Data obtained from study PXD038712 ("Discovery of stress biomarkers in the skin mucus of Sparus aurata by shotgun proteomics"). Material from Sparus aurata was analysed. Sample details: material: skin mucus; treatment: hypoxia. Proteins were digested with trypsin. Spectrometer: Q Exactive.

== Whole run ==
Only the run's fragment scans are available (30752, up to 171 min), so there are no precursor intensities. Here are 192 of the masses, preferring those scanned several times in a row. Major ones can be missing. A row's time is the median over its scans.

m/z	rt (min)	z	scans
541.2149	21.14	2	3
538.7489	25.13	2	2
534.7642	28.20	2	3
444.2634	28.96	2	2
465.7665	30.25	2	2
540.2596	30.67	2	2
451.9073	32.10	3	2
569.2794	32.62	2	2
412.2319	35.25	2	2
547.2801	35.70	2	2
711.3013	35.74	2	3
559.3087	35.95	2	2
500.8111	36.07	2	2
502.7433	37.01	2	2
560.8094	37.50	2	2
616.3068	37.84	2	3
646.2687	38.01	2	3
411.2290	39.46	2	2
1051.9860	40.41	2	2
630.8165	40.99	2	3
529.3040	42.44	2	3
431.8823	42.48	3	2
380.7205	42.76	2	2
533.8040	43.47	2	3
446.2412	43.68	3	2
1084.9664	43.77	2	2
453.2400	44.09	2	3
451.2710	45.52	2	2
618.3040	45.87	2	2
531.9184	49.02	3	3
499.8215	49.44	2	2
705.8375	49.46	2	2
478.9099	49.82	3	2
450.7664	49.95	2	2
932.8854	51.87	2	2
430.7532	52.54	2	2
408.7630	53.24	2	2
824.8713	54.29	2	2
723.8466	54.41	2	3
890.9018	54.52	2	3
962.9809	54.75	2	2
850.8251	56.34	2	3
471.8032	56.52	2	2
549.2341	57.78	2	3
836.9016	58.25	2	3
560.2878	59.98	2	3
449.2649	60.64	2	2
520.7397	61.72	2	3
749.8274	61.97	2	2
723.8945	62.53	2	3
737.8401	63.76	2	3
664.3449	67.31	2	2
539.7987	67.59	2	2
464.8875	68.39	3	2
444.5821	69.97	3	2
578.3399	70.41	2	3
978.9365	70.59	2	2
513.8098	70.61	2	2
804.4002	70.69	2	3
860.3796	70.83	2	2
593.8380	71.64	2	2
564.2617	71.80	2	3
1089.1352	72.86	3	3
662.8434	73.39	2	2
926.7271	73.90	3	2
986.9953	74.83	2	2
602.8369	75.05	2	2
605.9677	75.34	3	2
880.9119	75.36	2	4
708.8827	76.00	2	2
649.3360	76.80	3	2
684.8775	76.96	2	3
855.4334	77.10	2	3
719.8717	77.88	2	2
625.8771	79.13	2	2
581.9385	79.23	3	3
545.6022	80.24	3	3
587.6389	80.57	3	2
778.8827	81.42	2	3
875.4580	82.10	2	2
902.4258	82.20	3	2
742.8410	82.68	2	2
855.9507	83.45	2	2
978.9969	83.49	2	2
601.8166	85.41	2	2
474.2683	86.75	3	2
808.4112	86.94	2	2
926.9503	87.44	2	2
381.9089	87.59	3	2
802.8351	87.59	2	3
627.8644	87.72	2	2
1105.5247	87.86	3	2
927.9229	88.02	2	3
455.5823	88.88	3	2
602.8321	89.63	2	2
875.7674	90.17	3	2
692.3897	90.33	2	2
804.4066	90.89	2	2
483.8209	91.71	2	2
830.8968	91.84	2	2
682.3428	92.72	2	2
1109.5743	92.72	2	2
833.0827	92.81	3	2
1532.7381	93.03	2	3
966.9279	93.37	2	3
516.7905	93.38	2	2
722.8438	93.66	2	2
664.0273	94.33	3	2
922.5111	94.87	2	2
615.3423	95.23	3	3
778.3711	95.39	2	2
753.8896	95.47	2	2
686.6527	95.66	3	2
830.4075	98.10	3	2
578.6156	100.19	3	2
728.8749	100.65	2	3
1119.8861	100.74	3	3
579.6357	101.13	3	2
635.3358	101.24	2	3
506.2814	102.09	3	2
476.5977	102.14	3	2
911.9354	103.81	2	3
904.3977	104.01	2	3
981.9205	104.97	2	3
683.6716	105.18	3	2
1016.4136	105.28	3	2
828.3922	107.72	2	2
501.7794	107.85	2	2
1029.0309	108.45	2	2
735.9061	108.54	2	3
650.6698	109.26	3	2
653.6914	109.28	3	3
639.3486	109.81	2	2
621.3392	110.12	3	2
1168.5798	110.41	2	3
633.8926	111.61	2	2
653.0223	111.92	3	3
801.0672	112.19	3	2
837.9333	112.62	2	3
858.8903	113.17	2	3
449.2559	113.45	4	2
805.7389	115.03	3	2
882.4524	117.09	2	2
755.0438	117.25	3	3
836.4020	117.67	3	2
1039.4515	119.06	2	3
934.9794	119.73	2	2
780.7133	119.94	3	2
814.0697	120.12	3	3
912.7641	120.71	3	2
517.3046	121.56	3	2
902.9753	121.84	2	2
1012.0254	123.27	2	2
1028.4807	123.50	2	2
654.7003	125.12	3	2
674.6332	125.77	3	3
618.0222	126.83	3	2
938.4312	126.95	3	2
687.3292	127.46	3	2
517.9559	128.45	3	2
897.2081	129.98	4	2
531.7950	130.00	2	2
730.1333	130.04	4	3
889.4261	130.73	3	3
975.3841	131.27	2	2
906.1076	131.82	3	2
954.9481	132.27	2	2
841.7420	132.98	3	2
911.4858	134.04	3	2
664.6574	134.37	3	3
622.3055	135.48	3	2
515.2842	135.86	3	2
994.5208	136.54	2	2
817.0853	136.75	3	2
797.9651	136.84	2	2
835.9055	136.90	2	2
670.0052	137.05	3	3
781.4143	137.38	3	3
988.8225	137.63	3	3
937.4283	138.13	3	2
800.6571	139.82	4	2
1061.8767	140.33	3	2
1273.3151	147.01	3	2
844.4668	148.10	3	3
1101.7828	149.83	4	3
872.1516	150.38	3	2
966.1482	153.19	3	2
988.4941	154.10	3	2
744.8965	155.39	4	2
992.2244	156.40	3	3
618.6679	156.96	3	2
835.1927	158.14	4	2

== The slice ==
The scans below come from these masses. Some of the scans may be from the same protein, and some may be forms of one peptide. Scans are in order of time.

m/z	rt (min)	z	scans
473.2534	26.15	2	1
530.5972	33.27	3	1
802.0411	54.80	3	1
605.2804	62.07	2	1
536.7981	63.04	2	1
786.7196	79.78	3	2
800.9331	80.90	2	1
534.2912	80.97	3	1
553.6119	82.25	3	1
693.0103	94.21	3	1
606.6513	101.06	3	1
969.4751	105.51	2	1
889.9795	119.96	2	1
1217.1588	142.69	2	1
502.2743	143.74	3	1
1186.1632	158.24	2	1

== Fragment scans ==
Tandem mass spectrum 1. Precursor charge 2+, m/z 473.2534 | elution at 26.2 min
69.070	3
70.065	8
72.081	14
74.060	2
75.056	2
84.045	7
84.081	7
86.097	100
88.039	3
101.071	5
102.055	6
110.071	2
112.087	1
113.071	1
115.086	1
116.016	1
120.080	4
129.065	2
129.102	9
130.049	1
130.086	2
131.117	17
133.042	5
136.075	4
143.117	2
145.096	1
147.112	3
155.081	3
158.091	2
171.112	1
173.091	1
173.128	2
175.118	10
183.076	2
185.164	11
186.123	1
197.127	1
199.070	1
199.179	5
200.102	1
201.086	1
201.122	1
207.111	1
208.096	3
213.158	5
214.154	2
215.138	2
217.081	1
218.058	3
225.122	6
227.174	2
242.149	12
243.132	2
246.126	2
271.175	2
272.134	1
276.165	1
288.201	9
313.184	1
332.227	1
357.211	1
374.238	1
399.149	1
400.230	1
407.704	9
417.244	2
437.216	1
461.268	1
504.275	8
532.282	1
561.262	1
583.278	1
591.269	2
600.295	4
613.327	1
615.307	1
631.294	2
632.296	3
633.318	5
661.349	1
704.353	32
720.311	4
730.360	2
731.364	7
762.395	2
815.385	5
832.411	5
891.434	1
Candidate: IQAESELR
Estimated confidence: 0.99
Source protein: Envoplakin a (evpla, A0A671YGU6)
Fragment matches: 175.118 (y1) | 288.201 (y2) | 417.244 (y3) | 504.275 (y4) | 633.318 (y5) | 704.353 (y6) | 832.411 (y7) | 242.149 (b2) | 313.184 (b3) | 158.091 (y1-NH3) | 271.175 (y2-NH3) | 615.307 (y5-H2O) | 815.385 (y7-NH3) | 407.704 (y7-H2O++) | 225.122 (b2-NH3) | 214.154 (a2) | 173.091 (internal-AE-CO) | 183.076 (internal-AE-H2O) | 199.070 (internal-ES-H2O) | 200.102 (internal-QA) | 201.086 (internal-AE) | 215.138 (internal-EL-CO) | 217.081 (internal-ES) | 243.132 (internal-EL) | 84.045 (imm E-H2O) | 86.097 (imm L/I) | 101.071 (imm Q) | 102.055 (imm E) | 112.087 (imm R-NH3)

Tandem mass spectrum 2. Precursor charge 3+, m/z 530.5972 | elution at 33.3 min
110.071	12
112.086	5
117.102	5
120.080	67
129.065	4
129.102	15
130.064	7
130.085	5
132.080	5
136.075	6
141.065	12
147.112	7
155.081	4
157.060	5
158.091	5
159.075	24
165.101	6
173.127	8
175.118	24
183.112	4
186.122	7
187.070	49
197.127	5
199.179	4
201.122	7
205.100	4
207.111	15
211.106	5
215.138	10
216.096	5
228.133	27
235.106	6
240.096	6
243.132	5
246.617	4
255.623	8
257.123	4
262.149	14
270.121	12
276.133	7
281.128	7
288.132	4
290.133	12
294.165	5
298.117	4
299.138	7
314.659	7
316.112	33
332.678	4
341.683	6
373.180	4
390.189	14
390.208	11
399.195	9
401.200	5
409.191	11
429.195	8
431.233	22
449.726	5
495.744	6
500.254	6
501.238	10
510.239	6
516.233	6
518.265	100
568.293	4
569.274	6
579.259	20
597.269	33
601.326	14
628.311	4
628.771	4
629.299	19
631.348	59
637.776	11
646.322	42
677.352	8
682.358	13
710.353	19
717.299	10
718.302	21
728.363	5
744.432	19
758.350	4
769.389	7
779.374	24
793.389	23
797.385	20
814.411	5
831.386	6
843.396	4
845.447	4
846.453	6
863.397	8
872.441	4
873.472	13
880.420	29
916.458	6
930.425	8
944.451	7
Candidate: RHDTSLSFQQQSR
Estimated confidence: 0.99
Source protein: Envoplakin a (evpla, A0A671YGU6)
Fragment matches: 175.118 (y1) | 262.149 (y2) | 390.208 (y3) | 518.265 (y4) | 646.322 (y5) | 793.389 (y6) | 880.420 (y7) | 294.165 (b2) | 409.191 (b3) | 205.100 (b3++) | 510.239 (b4) | 255.623 (b4++) | 597.269 (b5) | 299.138 (b5++) | 710.353 (b6) | 797.385 (b7) | 399.195 (b7++) | 944.451 (b8) | 158.091 (y1-NH3) | 373.180 (y3-NH3) | 500.254 (y4-H2O) | 501.238 (y4-NH3) | 628.311 (y5-H2O) | 629.299 (y5-NH3) | 314.659 (y5-H2O++) | 863.397 (y7-NH3) | 246.617 (b4-H2O++) | 579.259 (b5-H2O) | 290.133 (b5-H2O++) | 779.374 (b7-H2O) | 390.189 (b7-H2O++) | 569.274 (a5) | 682.358 (a6) | 769.389 (a7) | 916.458 (a8) | 173.127 (internal-SL-CO) | 183.112 (internal-SL-H2O) | 201.122 (internal-SL) | 207.111 (internal-SF-CO) | 216.096 (internal-QS) | 235.106 (internal-SF) | 257.123 (internal-QQ) | 276.133 (internal-FQ) | 110.071 (imm H) | 112.086 (imm R-NH3) | 120.080 (imm F)

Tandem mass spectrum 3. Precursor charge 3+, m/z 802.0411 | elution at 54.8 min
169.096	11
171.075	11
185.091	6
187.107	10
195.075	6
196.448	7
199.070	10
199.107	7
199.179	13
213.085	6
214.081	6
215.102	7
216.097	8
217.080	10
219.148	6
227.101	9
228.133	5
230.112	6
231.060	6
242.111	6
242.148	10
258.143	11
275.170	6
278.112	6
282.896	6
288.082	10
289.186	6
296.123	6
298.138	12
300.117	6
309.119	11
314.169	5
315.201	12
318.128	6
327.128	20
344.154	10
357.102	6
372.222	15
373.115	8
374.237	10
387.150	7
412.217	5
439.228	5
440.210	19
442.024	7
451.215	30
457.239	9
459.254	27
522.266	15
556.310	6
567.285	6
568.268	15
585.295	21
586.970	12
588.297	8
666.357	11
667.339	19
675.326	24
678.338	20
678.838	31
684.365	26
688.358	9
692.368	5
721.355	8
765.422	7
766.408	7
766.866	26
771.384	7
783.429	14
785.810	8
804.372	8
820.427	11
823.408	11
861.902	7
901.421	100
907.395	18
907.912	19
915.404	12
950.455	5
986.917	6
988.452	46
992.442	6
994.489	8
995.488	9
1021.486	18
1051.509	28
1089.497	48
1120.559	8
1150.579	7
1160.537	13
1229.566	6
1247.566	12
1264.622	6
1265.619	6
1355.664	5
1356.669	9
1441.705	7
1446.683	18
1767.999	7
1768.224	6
Candidate: QSQLQVVDDGSSATSPESESGPAK
Estimated confidence: 0.99
Source protein: Dynactin subunit 1 (DCTN1, A0A671VPS1)
Fragment matches: 315.201 (y3) | 372.222 (y4) | 459.254 (y5) | 588.297 (y6) | 675.326 (y7) | 804.372 (y8) | 901.421 (y9) | 451.215 (y9++) | 988.452 (y10) | 1089.497 (y11) | 1160.537 (y12) | 1247.566 (y13) | 216.097 (b2) | 344.154 (b3) | 457.239 (b4) | 585.295 (b5) | 684.365 (b6) | 783.429 (b7) | 1229.566 (y13-H2O) | 199.070 (b2-NH3) | 327.128 (b3-NH3) | 439.228 (b4-H2O) | 440.210 (b4-NH3) | 567.285 (b5-H2O) | 568.268 (b5-NH3) | 666.357 (b6-H2O) | 667.339 (b6-NH3) | 765.422 (b7-H2O) | 766.408 (b7-NH3) | 169.096 (internal-PA) | 185.091 (internal-SP) | 187.107 (internal-VD-CO) | 199.107 (internal-PE-CO) | 215.102 (internal-VD) | 217.080 (internal-ES) | 227.101 (internal-PE) | 228.133 (internal-QV) | 231.060 (internal-DD) | 242.111 (internal-SGP) | 242.148 (internal-QL) | 288.082 (internal-DDG) | 314.169 (internal-VVD) | 387.150 (internal-VDDG)

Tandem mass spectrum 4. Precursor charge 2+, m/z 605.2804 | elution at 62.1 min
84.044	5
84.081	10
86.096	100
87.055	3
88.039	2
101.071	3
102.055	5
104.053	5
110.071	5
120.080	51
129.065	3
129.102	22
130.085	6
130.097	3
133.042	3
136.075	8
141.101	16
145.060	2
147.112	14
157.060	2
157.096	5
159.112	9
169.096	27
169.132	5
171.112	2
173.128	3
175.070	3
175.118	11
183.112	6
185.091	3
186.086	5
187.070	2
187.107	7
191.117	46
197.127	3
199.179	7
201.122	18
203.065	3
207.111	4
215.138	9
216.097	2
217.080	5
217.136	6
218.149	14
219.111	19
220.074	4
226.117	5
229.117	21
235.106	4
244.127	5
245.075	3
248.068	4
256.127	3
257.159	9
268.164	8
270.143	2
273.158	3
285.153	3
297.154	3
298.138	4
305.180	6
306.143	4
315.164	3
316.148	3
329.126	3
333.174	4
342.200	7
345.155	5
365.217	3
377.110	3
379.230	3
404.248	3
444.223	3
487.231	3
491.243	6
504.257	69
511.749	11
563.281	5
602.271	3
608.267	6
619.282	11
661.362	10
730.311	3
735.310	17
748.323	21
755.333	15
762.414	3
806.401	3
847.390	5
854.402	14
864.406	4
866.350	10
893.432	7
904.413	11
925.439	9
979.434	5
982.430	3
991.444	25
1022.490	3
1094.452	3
Candidate: AFSGVEDPMTR
Estimated confidence: 0.99
Source protein: Envoplakin a (evpla, A0A671YGU6)
Fragment matches: 175.118 (y1) | 504.257 (y4) | 619.282 (y5) | 748.323 (y6) | 847.390 (y7) | 904.413 (y8) | 991.444 (y9) | 219.111 (b2) | 306.143 (b3) | 487.231 (y4-NH3) | 730.311 (y6-H2O) | 345.155 (b4-H2O) | 444.223 (b5-H2O) | 191.117 (a2) | 226.117 (internal-SGV-H2O) | 244.127 (internal-SGV) | 84.044 (imm E-H2O) | 88.039 (imm D) | 102.055 (imm E) | 104.053 (imm M) | 120.080 (imm F)
Likely interfering peptide: DSLSC(+57.02)EIVSAK (2+, m/z 604.79): 147.112 (y1) | 203.065 (b2) | 218.149 (y2) | 305.180 (y3) | 316.148 (b3) | 404.248 (y4) | 806.401 (y7) | 893.432 (y8)

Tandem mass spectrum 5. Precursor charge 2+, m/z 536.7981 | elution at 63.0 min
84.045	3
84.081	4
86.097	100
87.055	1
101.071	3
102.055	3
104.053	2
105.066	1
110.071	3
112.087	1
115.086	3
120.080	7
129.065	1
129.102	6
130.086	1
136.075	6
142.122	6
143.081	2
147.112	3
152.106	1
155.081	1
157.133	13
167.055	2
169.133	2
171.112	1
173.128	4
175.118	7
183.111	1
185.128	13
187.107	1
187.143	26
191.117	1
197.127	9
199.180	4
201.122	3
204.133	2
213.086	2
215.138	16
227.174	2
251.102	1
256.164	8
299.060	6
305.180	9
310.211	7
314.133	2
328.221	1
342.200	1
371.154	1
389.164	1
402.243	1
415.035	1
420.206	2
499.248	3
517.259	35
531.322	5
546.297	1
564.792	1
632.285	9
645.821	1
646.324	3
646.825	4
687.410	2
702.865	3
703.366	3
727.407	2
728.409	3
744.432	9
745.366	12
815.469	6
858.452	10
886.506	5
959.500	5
Candidate: ITILDPDTGK
Estimated confidence: 0.99
Source protein: Envoplakin a (evpla, A0A671YGU6)
Fragment matches: 147.112 (y1) | 204.133 (y2) | 305.180 (y3) | 420.206 (y4) | 517.259 (y5) | 632.285 (y6) | 745.366 (y7) | 858.452 (y8) | 959.500 (y9) | 215.138 (b2) | 328.221 (b3) | 129.102 (y1-H2O) | 130.086 (y1-NH3) | 187.107 (y2-NH3) | 499.248 (y5-H2O) | 197.127 (b2-H2O) | 310.211 (b3-H2O) | 187.143 (a2) | 199.180 (internal-IL-CO) | 213.086 (internal-DP) | 227.174 (internal-IL) | 314.133 (internal-PDT) | 342.200 (internal-ILD) | 371.154 (internal-PDTG) | 84.081 (imm K-NH3) | 86.097 (imm L/I)

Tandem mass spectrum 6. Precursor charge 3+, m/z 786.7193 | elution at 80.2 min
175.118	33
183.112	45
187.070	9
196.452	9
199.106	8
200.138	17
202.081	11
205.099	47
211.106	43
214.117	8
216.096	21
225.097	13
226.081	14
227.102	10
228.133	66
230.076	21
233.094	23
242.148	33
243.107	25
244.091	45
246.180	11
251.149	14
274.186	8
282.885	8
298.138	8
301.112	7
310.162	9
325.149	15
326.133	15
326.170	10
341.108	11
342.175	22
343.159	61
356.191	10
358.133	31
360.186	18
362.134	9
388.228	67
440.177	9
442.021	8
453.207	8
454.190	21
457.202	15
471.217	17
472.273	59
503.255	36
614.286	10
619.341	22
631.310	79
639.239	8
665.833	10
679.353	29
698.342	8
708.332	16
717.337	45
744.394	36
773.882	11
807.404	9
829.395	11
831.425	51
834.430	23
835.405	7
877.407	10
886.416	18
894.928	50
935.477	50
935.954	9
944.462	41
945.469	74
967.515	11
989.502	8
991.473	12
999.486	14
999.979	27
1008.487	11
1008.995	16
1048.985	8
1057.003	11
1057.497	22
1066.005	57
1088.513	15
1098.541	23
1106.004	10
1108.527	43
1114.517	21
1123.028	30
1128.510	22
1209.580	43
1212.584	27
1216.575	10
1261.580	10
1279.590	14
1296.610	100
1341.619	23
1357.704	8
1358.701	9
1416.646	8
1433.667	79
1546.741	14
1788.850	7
Candidate: LNDQVNQLHSTYNSLQDNVR
Estimated confidence: 0.99
Source protein: Envoplakin a (evpla, A0A671YGU6)
Fragment matches: 175.118 (y1) | 274.186 (y2) | 388.228 (y3) | 503.255 (y4) | 631.310 (y5) | 744.394 (y6) | 831.425 (y7) | 945.469 (y8) | 1108.527 (y9) | 1209.580 (y10) | 1296.610 (y11) | 1433.667 (y12) | 717.337 (y12++) | 1546.741 (y13) | 773.882 (y13++) | 1788.850 (y15) | 894.928 (y15++) | 944.462 (y16++) | 1008.487 (y17++) | 1066.005 (y18++) | 1123.028 (y19++) | 228.133 (b2) | 343.159 (b3) | 471.217 (b4) | 614.286 (y5-NH3) | 1279.590 (y11-NH3) | 1416.646 (y12-NH3) | 708.332 (y12-H2O++) | 829.395 (y14-NH3++) | 886.416 (y15-NH3++) | 935.954 (y16-NH3++) | 999.486 (y17-H2O++) | 999.979 (y17-NH3++) | 1057.003 (y18-H2O++) | 1057.497 (y18-NH3++) | 1114.517 (y19-NH3++) | 211.106 (b2-NH3) | 325.149 (b3-H2O) | 326.133 (b3-NH3) | 453.207 (b4-H2O) | 454.190 (b4-NH3) | 200.138 (a2) | 202.081 (internal-NS) | 214.117 (internal-VN) | 216.096 (internal-DQ-CO) | 225.097 (internal-HS) | 230.076 (internal-ND) | 242.148 (internal-QL) | 243.107 (internal-NQ) | 244.091 (internal-DQ) | 251.149 (internal-LH) | 342.175 (internal-QVN) | 356.191 (internal-NQL) | 358.133 (internal-NDQ) | 457.202 (internal-NDQV) | 1008.995 (y17++ isotope)
Likely interfering peptide: TMENYTSQFPEVK (2+, m/z 787.36): 233.094 (b2) | 246.180 (y2) | 362.134 (b3) | 472.273 (y4) | 619.341 (y5) | 639.239 (b5) | 834.430 (y7) | 935.477 (y8) | 1098.541 (y9) | 1212.584 (y10) | 1341.619 (y11)

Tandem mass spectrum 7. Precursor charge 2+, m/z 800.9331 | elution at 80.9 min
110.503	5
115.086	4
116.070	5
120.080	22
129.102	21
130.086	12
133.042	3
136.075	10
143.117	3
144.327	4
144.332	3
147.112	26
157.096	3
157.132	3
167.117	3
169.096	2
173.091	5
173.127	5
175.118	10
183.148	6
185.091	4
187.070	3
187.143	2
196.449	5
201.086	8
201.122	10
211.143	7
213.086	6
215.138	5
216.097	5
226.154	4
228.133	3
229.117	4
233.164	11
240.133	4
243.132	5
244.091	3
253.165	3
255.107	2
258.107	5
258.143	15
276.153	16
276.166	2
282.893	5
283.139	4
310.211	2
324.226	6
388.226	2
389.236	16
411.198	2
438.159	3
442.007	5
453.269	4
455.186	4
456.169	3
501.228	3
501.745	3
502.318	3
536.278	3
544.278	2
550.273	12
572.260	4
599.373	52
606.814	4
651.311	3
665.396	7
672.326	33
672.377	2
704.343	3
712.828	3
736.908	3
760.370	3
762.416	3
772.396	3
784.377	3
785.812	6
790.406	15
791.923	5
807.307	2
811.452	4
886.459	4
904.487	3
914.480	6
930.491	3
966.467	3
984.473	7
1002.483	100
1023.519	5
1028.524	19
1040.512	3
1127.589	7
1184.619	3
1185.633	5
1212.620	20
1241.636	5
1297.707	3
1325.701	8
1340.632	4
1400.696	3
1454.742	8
Candidate: EVIRYEPDPLLEK
Estimated confidence: 0.99
Source protein: Envoplakin a (evpla, A0A671YGU6)
Fragment matches: 147.112 (y1) | 276.153 (y2) | 389.236 (y3) | 502.318 (y4) | 599.373 (y5) | 811.452 (y7) | 229.117 (b2) | 790.406 (b6) | 1002.483 (b8) | 501.745 (b8++) | 550.273 (b9++) | 1212.620 (b10) | 606.814 (b10++) | 1325.701 (b11) | 1454.742 (b12) | 129.102 (y1-H2O) | 130.086 (y1-NH3) | 258.143 (y2-H2O) | 1241.636 (y10-H2O) | 772.396 (b6-H2O) | 984.473 (b8-H2O) | 201.122 (a2) | 1184.619 (a10) | 1297.707 (a11) | 791.923 (precursor-H2O++) | 183.148 (internal-PL-CO) | 185.091 (internal-PD-CO) | 211.143 (internal-PL) | 213.086 (internal-PD) | 215.138 (internal-LE-CO) | 243.132 (internal-LE) | 324.226 (internal-PLL) | 453.269 (internal-PLLE) | 136.075 (imm Y) | 1185.633 (a10 isotope)

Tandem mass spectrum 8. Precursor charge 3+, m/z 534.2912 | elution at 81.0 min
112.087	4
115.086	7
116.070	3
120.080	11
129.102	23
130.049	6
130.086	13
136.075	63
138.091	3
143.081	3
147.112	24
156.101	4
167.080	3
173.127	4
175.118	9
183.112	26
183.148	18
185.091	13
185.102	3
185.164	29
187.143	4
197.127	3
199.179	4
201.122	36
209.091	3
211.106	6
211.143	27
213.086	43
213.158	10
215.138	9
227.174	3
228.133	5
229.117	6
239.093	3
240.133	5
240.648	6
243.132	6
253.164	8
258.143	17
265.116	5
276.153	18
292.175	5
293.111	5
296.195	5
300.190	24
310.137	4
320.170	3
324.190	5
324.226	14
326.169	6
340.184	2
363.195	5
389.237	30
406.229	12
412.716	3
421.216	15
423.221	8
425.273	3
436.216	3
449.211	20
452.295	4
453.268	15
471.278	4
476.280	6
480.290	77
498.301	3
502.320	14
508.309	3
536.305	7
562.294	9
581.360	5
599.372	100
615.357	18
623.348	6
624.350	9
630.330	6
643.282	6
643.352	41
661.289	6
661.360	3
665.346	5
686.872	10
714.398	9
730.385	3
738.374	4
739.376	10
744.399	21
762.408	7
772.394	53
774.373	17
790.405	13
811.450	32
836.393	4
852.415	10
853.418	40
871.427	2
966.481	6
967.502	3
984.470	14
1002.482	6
The same neutral mass as scan 7, at another charge and at about the same time. Shared peaks include that scan's b6, b8, y1, y2, y3, y4, y5 and y7.
Candidate: EVIRYEPDPLLEK
Estimated confidence: 0.99
Source protein: Envoplakin a (evpla, A0A671YGU6)
Fragment matches: 147.112 (y1) | 276.153 (y2) | 389.237 (y3) | 502.320 (y4) | 599.372 (y5) | 300.190 (y5++) | 714.398 (y6) | 811.450 (y7) | 406.229 (y7++) | 630.330 (y10++) | 686.872 (y11++) | 229.117 (b2) | 498.301 (b4) | 661.360 (b5) | 790.405 (b6) | 1002.482 (b8) | 129.102 (y1-H2O) | 130.086 (y1-NH3) | 258.143 (y2-H2O) | 581.360 (y5-H2O) | 211.106 (b2-H2O) | 324.190 (b3-H2O) | 480.290 (b4-H2O) | 240.648 (b4-H2O++) | 643.352 (b5-H2O) | 772.394 (b6-H2O) | 984.470 (b8-H2O) | 201.122 (a2) | 762.408 (a6) | 183.148 (internal-PL-CO) | 185.091 (internal-PD-CO) | 185.164 (internal-VI-CO) | 199.179 (internal-LL-CO) | 211.143 (internal-PL) | 213.086 (internal-PD) | 213.158 (internal-VI) | 215.138 (internal-LE-CO) | 227.174 (internal-LL) | 243.132 (internal-LE) | 265.116 (internal-YE-CO) | 292.175 (internal-RY-CO) | 293.111 (internal-YE) | 310.137 (internal-PDP) | 320.170 (internal-RY) | 324.226 (internal-PLL) | 326.169 (internal-DPL) | 423.221 (internal-PDPL) | 449.211 (internal-RYE) | 453.268 (internal-PLLE) | 536.305 (internal-PDPLL) | 562.294 (internal-IRYE) | 665.346 (internal-PDPLLE) | 112.087 (imm R-NH3) | 136.075 (imm Y)

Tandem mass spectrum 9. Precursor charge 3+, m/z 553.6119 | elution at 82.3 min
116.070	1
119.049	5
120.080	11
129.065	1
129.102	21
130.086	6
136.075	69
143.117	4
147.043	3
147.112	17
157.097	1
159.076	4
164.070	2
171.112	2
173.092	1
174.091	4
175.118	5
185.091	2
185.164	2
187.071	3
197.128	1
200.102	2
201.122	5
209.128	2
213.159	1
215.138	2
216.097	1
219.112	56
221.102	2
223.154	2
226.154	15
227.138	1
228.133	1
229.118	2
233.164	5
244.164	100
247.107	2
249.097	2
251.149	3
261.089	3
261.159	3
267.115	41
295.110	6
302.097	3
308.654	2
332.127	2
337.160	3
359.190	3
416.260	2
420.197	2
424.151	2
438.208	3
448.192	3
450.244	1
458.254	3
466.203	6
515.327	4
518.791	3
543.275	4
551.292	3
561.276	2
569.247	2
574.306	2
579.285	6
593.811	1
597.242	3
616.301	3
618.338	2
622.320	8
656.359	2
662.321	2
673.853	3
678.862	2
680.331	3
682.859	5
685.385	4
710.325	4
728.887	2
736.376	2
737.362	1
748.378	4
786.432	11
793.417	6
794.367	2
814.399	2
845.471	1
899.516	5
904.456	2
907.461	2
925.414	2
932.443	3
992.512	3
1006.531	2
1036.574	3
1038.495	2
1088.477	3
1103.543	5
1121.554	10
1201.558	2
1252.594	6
Candidate: YMEAQHLTGGLVDPK
Estimated confidence: 0.99
Source protein: Envoplakin a (evpla, A0A671YGU6)
Fragment matches: 147.112 (y1) | 244.164 (y2) | 359.190 (y3) | 685.385 (y7) | 786.432 (y8) | 899.516 (y9) | 1036.574 (y10) | 518.791 (y10++) | 618.338 (y12++) | 682.859 (y13++) | 748.378 (y14++) | 295.110 (b2) | 424.151 (b3) | 1088.477 (b10) | 1201.558 (b11) | 129.102 (y1-H2O) | 130.086 (y1-NH3) | 226.154 (y2-H2O) | 227.138 (y2-NH3) | 574.306 (y11-NH3++) | 673.853 (y13-H2O++) | 267.115 (a2) | 143.117 (internal-GL-CO) | 159.076 (internal-TG) | 171.112 (internal-GL) | 185.164 (internal-LV-CO) | 197.128 (internal-LT-H2O) | 200.102 (internal-AQ) | 213.159 (internal-LV) | 215.138 (internal-LT) | 216.097 (internal-TGG) | 223.154 (internal-HL-CO) | 228.133 (internal-GGL) | 251.149 (internal-HL) | 261.089 (internal-ME) | 332.127 (internal-MEA) | 337.160 (internal-AQH) | 450.244 (internal-AQHL) | 466.203 (internal-EAQH) | 136.075 (imm Y)

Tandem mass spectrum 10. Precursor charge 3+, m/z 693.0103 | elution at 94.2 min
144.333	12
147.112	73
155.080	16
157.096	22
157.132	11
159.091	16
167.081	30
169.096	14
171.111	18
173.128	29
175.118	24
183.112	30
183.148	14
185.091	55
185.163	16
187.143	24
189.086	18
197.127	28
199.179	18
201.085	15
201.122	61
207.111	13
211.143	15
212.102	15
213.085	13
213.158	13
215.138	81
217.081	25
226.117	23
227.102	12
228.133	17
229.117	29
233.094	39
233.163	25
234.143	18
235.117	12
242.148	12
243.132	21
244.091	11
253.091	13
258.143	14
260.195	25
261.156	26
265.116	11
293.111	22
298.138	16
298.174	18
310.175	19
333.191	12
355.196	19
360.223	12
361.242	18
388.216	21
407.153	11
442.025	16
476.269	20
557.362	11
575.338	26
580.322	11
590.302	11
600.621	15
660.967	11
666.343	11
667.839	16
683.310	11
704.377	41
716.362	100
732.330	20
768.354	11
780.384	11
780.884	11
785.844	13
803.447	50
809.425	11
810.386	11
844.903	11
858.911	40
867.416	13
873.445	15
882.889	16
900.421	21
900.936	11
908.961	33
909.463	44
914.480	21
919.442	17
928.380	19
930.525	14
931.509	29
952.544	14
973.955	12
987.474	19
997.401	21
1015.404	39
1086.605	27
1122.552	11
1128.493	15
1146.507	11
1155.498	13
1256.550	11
Candidate: EMAEERAESLQVEVDTLK
Estimated confidence: 0.99
Source protein: Dynactin subunit 1 (DCTN1, A0A671VPS1)
Fragment matches: 147.112 (y1) | 260.195 (y2) | 361.242 (y3) | 476.269 (y4) | 575.338 (y5) | 704.377 (y6) | 803.447 (y7) | 931.509 (y8) | 873.445 (y15++) | 908.961 (y16++) | 1146.507 (b10) | 914.480 (y8-NH3) | 928.380 (b8-H2O) | 1015.404 (b9-H2O) | 1128.493 (b10-H2O) | 1256.550 (b11-H2O) | 233.094 (a2) | 909.463 (y16++ isotope)

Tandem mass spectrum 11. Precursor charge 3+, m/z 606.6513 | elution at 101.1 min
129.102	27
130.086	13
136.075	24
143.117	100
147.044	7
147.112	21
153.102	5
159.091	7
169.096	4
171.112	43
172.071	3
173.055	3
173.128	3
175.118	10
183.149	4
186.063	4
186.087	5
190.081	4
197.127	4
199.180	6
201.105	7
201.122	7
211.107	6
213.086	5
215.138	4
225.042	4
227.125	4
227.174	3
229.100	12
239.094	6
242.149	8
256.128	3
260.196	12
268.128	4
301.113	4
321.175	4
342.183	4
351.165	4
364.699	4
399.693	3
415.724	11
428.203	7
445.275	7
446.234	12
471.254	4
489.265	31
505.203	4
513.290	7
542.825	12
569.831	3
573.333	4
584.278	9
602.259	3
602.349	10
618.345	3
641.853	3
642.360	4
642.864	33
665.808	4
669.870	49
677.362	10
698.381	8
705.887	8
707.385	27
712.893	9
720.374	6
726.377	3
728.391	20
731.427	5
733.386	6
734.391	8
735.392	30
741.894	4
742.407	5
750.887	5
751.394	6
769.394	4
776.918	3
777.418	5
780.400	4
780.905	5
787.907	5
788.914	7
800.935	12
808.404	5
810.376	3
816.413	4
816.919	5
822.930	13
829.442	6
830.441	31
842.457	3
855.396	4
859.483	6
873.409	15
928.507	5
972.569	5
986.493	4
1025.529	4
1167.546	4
Candidate: C(+57.02)KTDPLTGLPMLPASSK selected as M+2
Estimated confidence: 0.99
Source protein: Envoplakin a (evpla, A0A671YGU6)
Fragment matches: 147.112 (y1) | 321.175 (y3) | 489.265 (y5) | 602.349 (y6) | 733.386 (y7) | 830.441 (y8) | 415.724 (y8++) | 505.203 (b4) | 602.259 (b5) | 873.409 (b8) | 986.493 (b9) | 129.102 (y1-H2O) | 130.086 (y1-NH3) | 471.254 (y5-H2O) | 399.693 (b7-H2O++) | 855.396 (b8-H2O) | 428.203 (b8-H2O++) | 734.391 (y7 isotope) | 735.392 (y7 2nd isotope)

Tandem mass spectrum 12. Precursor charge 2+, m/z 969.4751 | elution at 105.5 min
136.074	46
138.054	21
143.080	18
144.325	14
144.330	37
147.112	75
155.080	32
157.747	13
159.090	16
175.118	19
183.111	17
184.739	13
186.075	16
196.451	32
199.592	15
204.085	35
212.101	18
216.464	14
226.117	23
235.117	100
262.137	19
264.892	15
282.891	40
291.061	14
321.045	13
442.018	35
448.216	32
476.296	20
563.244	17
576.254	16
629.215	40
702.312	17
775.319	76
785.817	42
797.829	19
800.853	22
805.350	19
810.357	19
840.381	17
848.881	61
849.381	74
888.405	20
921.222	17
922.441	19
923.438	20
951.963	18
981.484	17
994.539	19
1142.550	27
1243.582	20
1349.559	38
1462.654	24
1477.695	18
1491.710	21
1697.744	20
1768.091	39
Candidate: LKPHLMSQDIPDDWDK
Estimated confidence: 0.99
Source protein: Protein disulfide-isomerase (P4HB, A0A671TLY7)
Fragment matches: 147.112 (y1) | 262.137 (y2) | 448.216 (y3) | 563.244 (y4) | 775.319 (y6) | 888.405 (y7) | 1349.559 (y11) | 1462.654 (y12) | 848.881 (y14++) | 476.296 (b4) | 629.215 (internal-PDDWD) | 159.090 (imm W) | 849.381 (y14++ isotope)

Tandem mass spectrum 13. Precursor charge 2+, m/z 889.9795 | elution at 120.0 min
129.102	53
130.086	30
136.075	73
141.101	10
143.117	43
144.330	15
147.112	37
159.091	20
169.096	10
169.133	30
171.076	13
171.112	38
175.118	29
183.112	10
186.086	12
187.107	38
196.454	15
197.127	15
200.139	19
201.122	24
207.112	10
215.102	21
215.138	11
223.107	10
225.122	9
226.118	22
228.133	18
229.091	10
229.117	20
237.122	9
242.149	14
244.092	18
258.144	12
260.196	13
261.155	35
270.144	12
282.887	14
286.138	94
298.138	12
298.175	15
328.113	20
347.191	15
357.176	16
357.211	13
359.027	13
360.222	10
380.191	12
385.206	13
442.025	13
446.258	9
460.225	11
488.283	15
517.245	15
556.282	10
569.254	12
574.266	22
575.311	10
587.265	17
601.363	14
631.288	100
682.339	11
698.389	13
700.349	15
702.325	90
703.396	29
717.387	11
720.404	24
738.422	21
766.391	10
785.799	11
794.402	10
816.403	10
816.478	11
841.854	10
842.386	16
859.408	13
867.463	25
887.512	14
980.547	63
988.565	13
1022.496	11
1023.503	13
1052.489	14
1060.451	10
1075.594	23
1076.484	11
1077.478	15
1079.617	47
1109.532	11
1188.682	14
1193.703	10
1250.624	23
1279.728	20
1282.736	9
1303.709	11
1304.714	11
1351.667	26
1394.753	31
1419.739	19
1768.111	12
Candidate: VSTSTDLSTAISAGDLLK
Estimated confidence: 0.90
Source protein: THO complex 5 (THOC5, A0A671W2X4)
Fragment matches: 147.112 (y1) | 260.196 (y2) | 703.396 (y7) | 816.478 (y8) | 887.512 (y9) | 988.565 (y10) | 1075.594 (y11) | 1188.682 (y12) | 1303.709 (y13) | 187.107 (b2) | 129.102 (y1-H2O) | 130.086 (y1-NH3) | 169.096 (b2-H2O) | 270.144 (b3-H2O) | 357.176 (b4-H2O) | 1304.714 (y13 isotope)

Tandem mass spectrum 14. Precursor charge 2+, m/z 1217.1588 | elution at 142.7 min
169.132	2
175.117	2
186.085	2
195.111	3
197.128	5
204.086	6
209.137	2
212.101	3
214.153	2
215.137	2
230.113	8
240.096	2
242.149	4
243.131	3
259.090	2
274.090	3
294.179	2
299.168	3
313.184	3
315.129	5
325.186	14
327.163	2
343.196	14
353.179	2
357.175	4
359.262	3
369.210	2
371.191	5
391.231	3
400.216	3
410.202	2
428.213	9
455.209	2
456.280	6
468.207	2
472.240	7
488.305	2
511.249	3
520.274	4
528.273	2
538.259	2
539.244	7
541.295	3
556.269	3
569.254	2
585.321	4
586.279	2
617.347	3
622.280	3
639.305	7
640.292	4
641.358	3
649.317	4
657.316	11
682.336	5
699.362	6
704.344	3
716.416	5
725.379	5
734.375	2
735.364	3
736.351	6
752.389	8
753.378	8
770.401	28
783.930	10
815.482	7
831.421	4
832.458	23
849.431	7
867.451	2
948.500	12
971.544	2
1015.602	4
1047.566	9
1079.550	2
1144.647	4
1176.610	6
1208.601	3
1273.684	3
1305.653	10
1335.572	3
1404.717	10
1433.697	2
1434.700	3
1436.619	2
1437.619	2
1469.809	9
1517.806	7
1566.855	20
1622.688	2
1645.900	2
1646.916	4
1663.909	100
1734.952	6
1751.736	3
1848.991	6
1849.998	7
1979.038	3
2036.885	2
Candidate: ITQLENAPPPVEESIVVEEVLK
Estimated confidence: 0.99
Source protein: Envoplakin a (evpla, A0A671YGU6)
Fragment matches: 359.262 (y3) | 488.305 (y4) | 617.347 (y5) | 716.416 (y6) | 815.482 (y7) | 1015.602 (y9) | 1144.647 (y10) | 1273.684 (y11) | 1469.809 (y13) | 1566.855 (y14) | 783.930 (y14++) | 1663.909 (y15) | 832.458 (y15++) | 1734.952 (y16) | 1848.991 (y17) | 215.137 (b2) | 343.196 (b3) | 456.280 (b4) | 585.321 (b5) | 699.362 (b6) | 770.401 (b7) | 867.451 (b8) | 1645.900 (y15-H2O) | 197.128 (b2-H2O) | 325.186 (b3-H2O) | 682.336 (b6-NH3) | 752.389 (b7-H2O) | 753.378 (b7-NH3) | 186.085 (internal-NA) | 195.111 (internal-PP) | 212.101 (internal-TQ-H2O) | 214.153 (internal-QL-CO) | 230.113 (internal-TQ) | 242.149 (internal-QL) | 243.131 (internal-LE) | 259.090 (internal-EE) | 294.179 (internal-PPV) | 315.129 (internal-ENA) | 353.179 (internal-QLE-H2O) | 357.175 (internal-LEN) | 371.191 (internal-QLE) | 391.231 (internal-PPPV) | 428.213 (internal-LENA) | 455.209 (internal-PVEE) | 472.240 (internal-TQLE) | 520.274 (internal-PPPVE) | 649.317 (internal-PPPVEE) | 1646.916 (y15-H2O isotope) | 1849.998 (y17 isotope)

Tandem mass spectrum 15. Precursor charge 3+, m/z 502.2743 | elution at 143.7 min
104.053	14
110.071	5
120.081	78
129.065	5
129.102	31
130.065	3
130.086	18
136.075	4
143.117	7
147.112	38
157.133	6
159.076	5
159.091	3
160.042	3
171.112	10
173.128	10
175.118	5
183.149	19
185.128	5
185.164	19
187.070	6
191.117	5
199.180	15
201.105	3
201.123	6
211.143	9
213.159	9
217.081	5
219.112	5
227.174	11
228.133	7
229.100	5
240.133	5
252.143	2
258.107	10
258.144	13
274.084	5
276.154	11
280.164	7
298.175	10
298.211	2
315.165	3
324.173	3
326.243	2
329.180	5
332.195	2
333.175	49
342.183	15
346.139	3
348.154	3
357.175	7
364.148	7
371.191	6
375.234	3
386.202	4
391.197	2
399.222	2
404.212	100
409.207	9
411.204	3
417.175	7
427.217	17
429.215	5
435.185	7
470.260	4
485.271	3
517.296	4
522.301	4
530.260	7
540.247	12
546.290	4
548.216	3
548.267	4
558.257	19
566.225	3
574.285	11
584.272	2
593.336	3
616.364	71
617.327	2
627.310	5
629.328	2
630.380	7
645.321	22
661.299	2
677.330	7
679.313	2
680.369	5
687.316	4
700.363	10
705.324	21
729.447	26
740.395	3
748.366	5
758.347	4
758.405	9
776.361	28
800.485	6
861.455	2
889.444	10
Candidate: MPISEFALLVAGEK
Estimated confidence: 0.99
Source protein: Envoplakin a (evpla, A0A671YGU6)
Fragment matches: 147.112 (y1) | 276.154 (y2) | 333.175 (y3) | 404.212 (y4) | 252.143 (y5++) | 616.364 (y6) | 729.447 (y7) | 800.485 (y8) | 229.100 (b2) | 342.183 (b3) | 429.215 (b4) | 558.257 (b5) | 705.324 (b6) | 776.361 (b7) | 889.444 (b8) | 129.102 (y1-H2O) | 130.086 (y1-NH3) | 258.144 (y2-H2O) | 315.165 (y3-H2O) | 386.202 (y4-H2O) | 485.271 (y5-H2O) | 324.173 (b3-H2O) | 411.204 (b4-H2O) | 540.247 (b5-H2O) | 687.316 (b6-H2O) | 758.347 (b7-H2O) | 201.105 (a2) | 530.260 (a5) | 677.330 (a6) | 748.366 (a7) | 861.455 (a8) | 129.065 (internal-AG) | 143.117 (internal-VA-CO) | 157.133 (internal-AL-CO) | 159.076 (internal-GE-CO) | 171.112 (internal-VA) | 173.128 (internal-IS-CO) | 183.149 (internal-PI-CO) | 185.128 (internal-AL) | 185.164 (internal-LV-CO) | 187.070 (internal-GE) | 191.117 (internal-FA-CO) | 199.180 (internal-LL-CO) | 201.123 (internal-IS) | 211.143 (internal-PI) | 213.159 (internal-LV) | 217.081 (internal-SE) | 219.112 (internal-FA) | 227.174 (internal-LL) | 228.133 (internal-VAG) | 258.107 (internal-AGE) | 280.164 (internal-PIS-H2O) | 298.175 (internal-PIS) | 298.211 (internal-ALL) | 326.243 (internal-LLV) | 332.195 (internal-FAL) | 346.139 (internal-SEF-H2O) | 348.154 (internal-EFA) | 357.175 (internal-VAGE) | 364.148 (internal-SEF) | 427.217 (internal-PISE) | 435.185 (internal-SEFA) | 574.285 (internal-PISEF) | 645.321 (internal-PISEFA) | 104.053 (imm M) | 120.081 (imm F)

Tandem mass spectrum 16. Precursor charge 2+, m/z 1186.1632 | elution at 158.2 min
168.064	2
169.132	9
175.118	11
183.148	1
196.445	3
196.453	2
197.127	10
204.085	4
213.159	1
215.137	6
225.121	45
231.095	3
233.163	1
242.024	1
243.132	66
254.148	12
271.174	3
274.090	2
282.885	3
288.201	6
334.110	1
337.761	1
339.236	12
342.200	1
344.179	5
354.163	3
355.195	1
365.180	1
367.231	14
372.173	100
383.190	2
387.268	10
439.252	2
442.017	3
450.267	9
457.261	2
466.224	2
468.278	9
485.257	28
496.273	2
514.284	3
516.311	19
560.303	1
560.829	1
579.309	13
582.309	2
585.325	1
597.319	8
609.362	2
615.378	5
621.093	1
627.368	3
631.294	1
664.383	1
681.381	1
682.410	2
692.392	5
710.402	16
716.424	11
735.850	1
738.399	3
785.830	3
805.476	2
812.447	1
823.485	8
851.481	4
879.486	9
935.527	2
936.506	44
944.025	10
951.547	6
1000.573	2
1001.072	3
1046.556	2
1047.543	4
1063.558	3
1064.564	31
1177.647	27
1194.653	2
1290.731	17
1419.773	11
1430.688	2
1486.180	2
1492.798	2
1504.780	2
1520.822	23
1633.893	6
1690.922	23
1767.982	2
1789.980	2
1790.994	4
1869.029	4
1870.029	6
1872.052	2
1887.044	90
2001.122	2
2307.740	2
Candidate: (+42.01)-SIEIPVGLTELLQGYTVEVLR
Estimated confidence: 0.99
Source protein: cAMP-dependent protein kinase type II-alpha regulatory subunit (PRKAR2A, A0A671YT49)
Fragment matches: 175.118 (y1) | 288.201 (y2) | 387.268 (y3) | 516.311 (y4) | 615.378 (y5) | 716.424 (y6) | 879.486 (y7) | 936.506 (y8) | 1064.564 (y9) | 1177.647 (y10) | 1290.731 (y11) | 1419.773 (y12) | 1520.822 (y13) | 1633.893 (y14) | 1690.922 (y15) | 1789.980 (y16) | 1887.044 (y17) | 944.025 (y17++) | 1000.573 (y18++) | 243.132 (b2) | 372.173 (b3) | 485.257 (b4) | 582.309 (b5) | 681.381 (b6) | 738.399 (b7) | 851.481 (b8) | 1194.653 (b11) | 271.174 (y2-NH3) | 1046.556 (y9-H2O) | 1047.543 (y9-NH3) | 1869.029 (y17-H2O) | 1870.029 (y17-NH3) | 225.121 (b2-H2O) | 354.163 (b3-H2O) | 1063.558 (b10-H2O) | 215.137 (a2) | 344.179 (a3) | 457.261 (a4) | 710.402 (a7) | 823.485 (a8) | 169.132 (internal-PV-CO) | 197.127 (internal-PV) | 213.159 (internal-VL) | 231.095 (internal-TE) | 254.148 (internal-PVG) | 342.200 (internal-EVL) | 367.231 (internal-IPVG) | 439.252 (internal-EIPV) | 468.278 (internal-PVGLT) | 597.319 (internal-PVGLTE) | 1001.072 (y18++ isotope) | 1790.994 (y16 isotope)

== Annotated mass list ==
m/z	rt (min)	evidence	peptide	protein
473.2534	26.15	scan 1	IQAESELR	evpla
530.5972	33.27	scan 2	RHDTSLSFQQQSR	evpla
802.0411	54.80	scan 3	QSQLQVVDDGSSATSPESESGPAK	DCTN1
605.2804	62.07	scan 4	AFSGVEDPMTR	evpla
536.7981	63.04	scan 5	ITILDPDTGK	evpla
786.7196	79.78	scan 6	LNDQVNQLHSTYNSLQDNVR	evpla
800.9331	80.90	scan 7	EVIRYEPDPLLEK	evpla
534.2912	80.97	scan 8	EVIRYEPDPLLEK	evpla
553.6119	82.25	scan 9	YMEAQHLTGGLVDPK	evpla
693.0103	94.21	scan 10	EMAEERAESLQVEVDTLK	DCTN1
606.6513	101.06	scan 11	C(+57.02)KTDPLTGLPMLPASSK selected as M+2	evpla
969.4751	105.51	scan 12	LKPHLMSQDIPDDWDK	P4HB
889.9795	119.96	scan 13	VSTSTDLSTAISAGDLLK	THOC5
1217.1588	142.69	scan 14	ITQLENAPPPVEESIVVEEVLK	evpla
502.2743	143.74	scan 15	MPISEFALLVAGEK	evpla
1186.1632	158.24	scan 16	(+42.01)-SIEIPVGLTELLQGYTVEVLR	PRKAR2A

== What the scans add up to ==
- Scans 1, 2, 4, 5, 6, 7, 8, 9, 11, 14 and 15: 10 peptides of Envoplakin a (evpla, A0A671YGU6). These scans cover residues 1246-1265, 1289-1301, 1406-1413, 1419-1440, 1579-1591, 1658-1667, 1743-1756, 1861-1871, 1893-1907 and 1959-1975 of its 1991 residues.
- Scans 3 and 10: 2 peptides of Dynactin subunit 1 (DCTN1, A0A671VPS1). These scans cover residues 77-100 and 301-318 of its 1261 residues.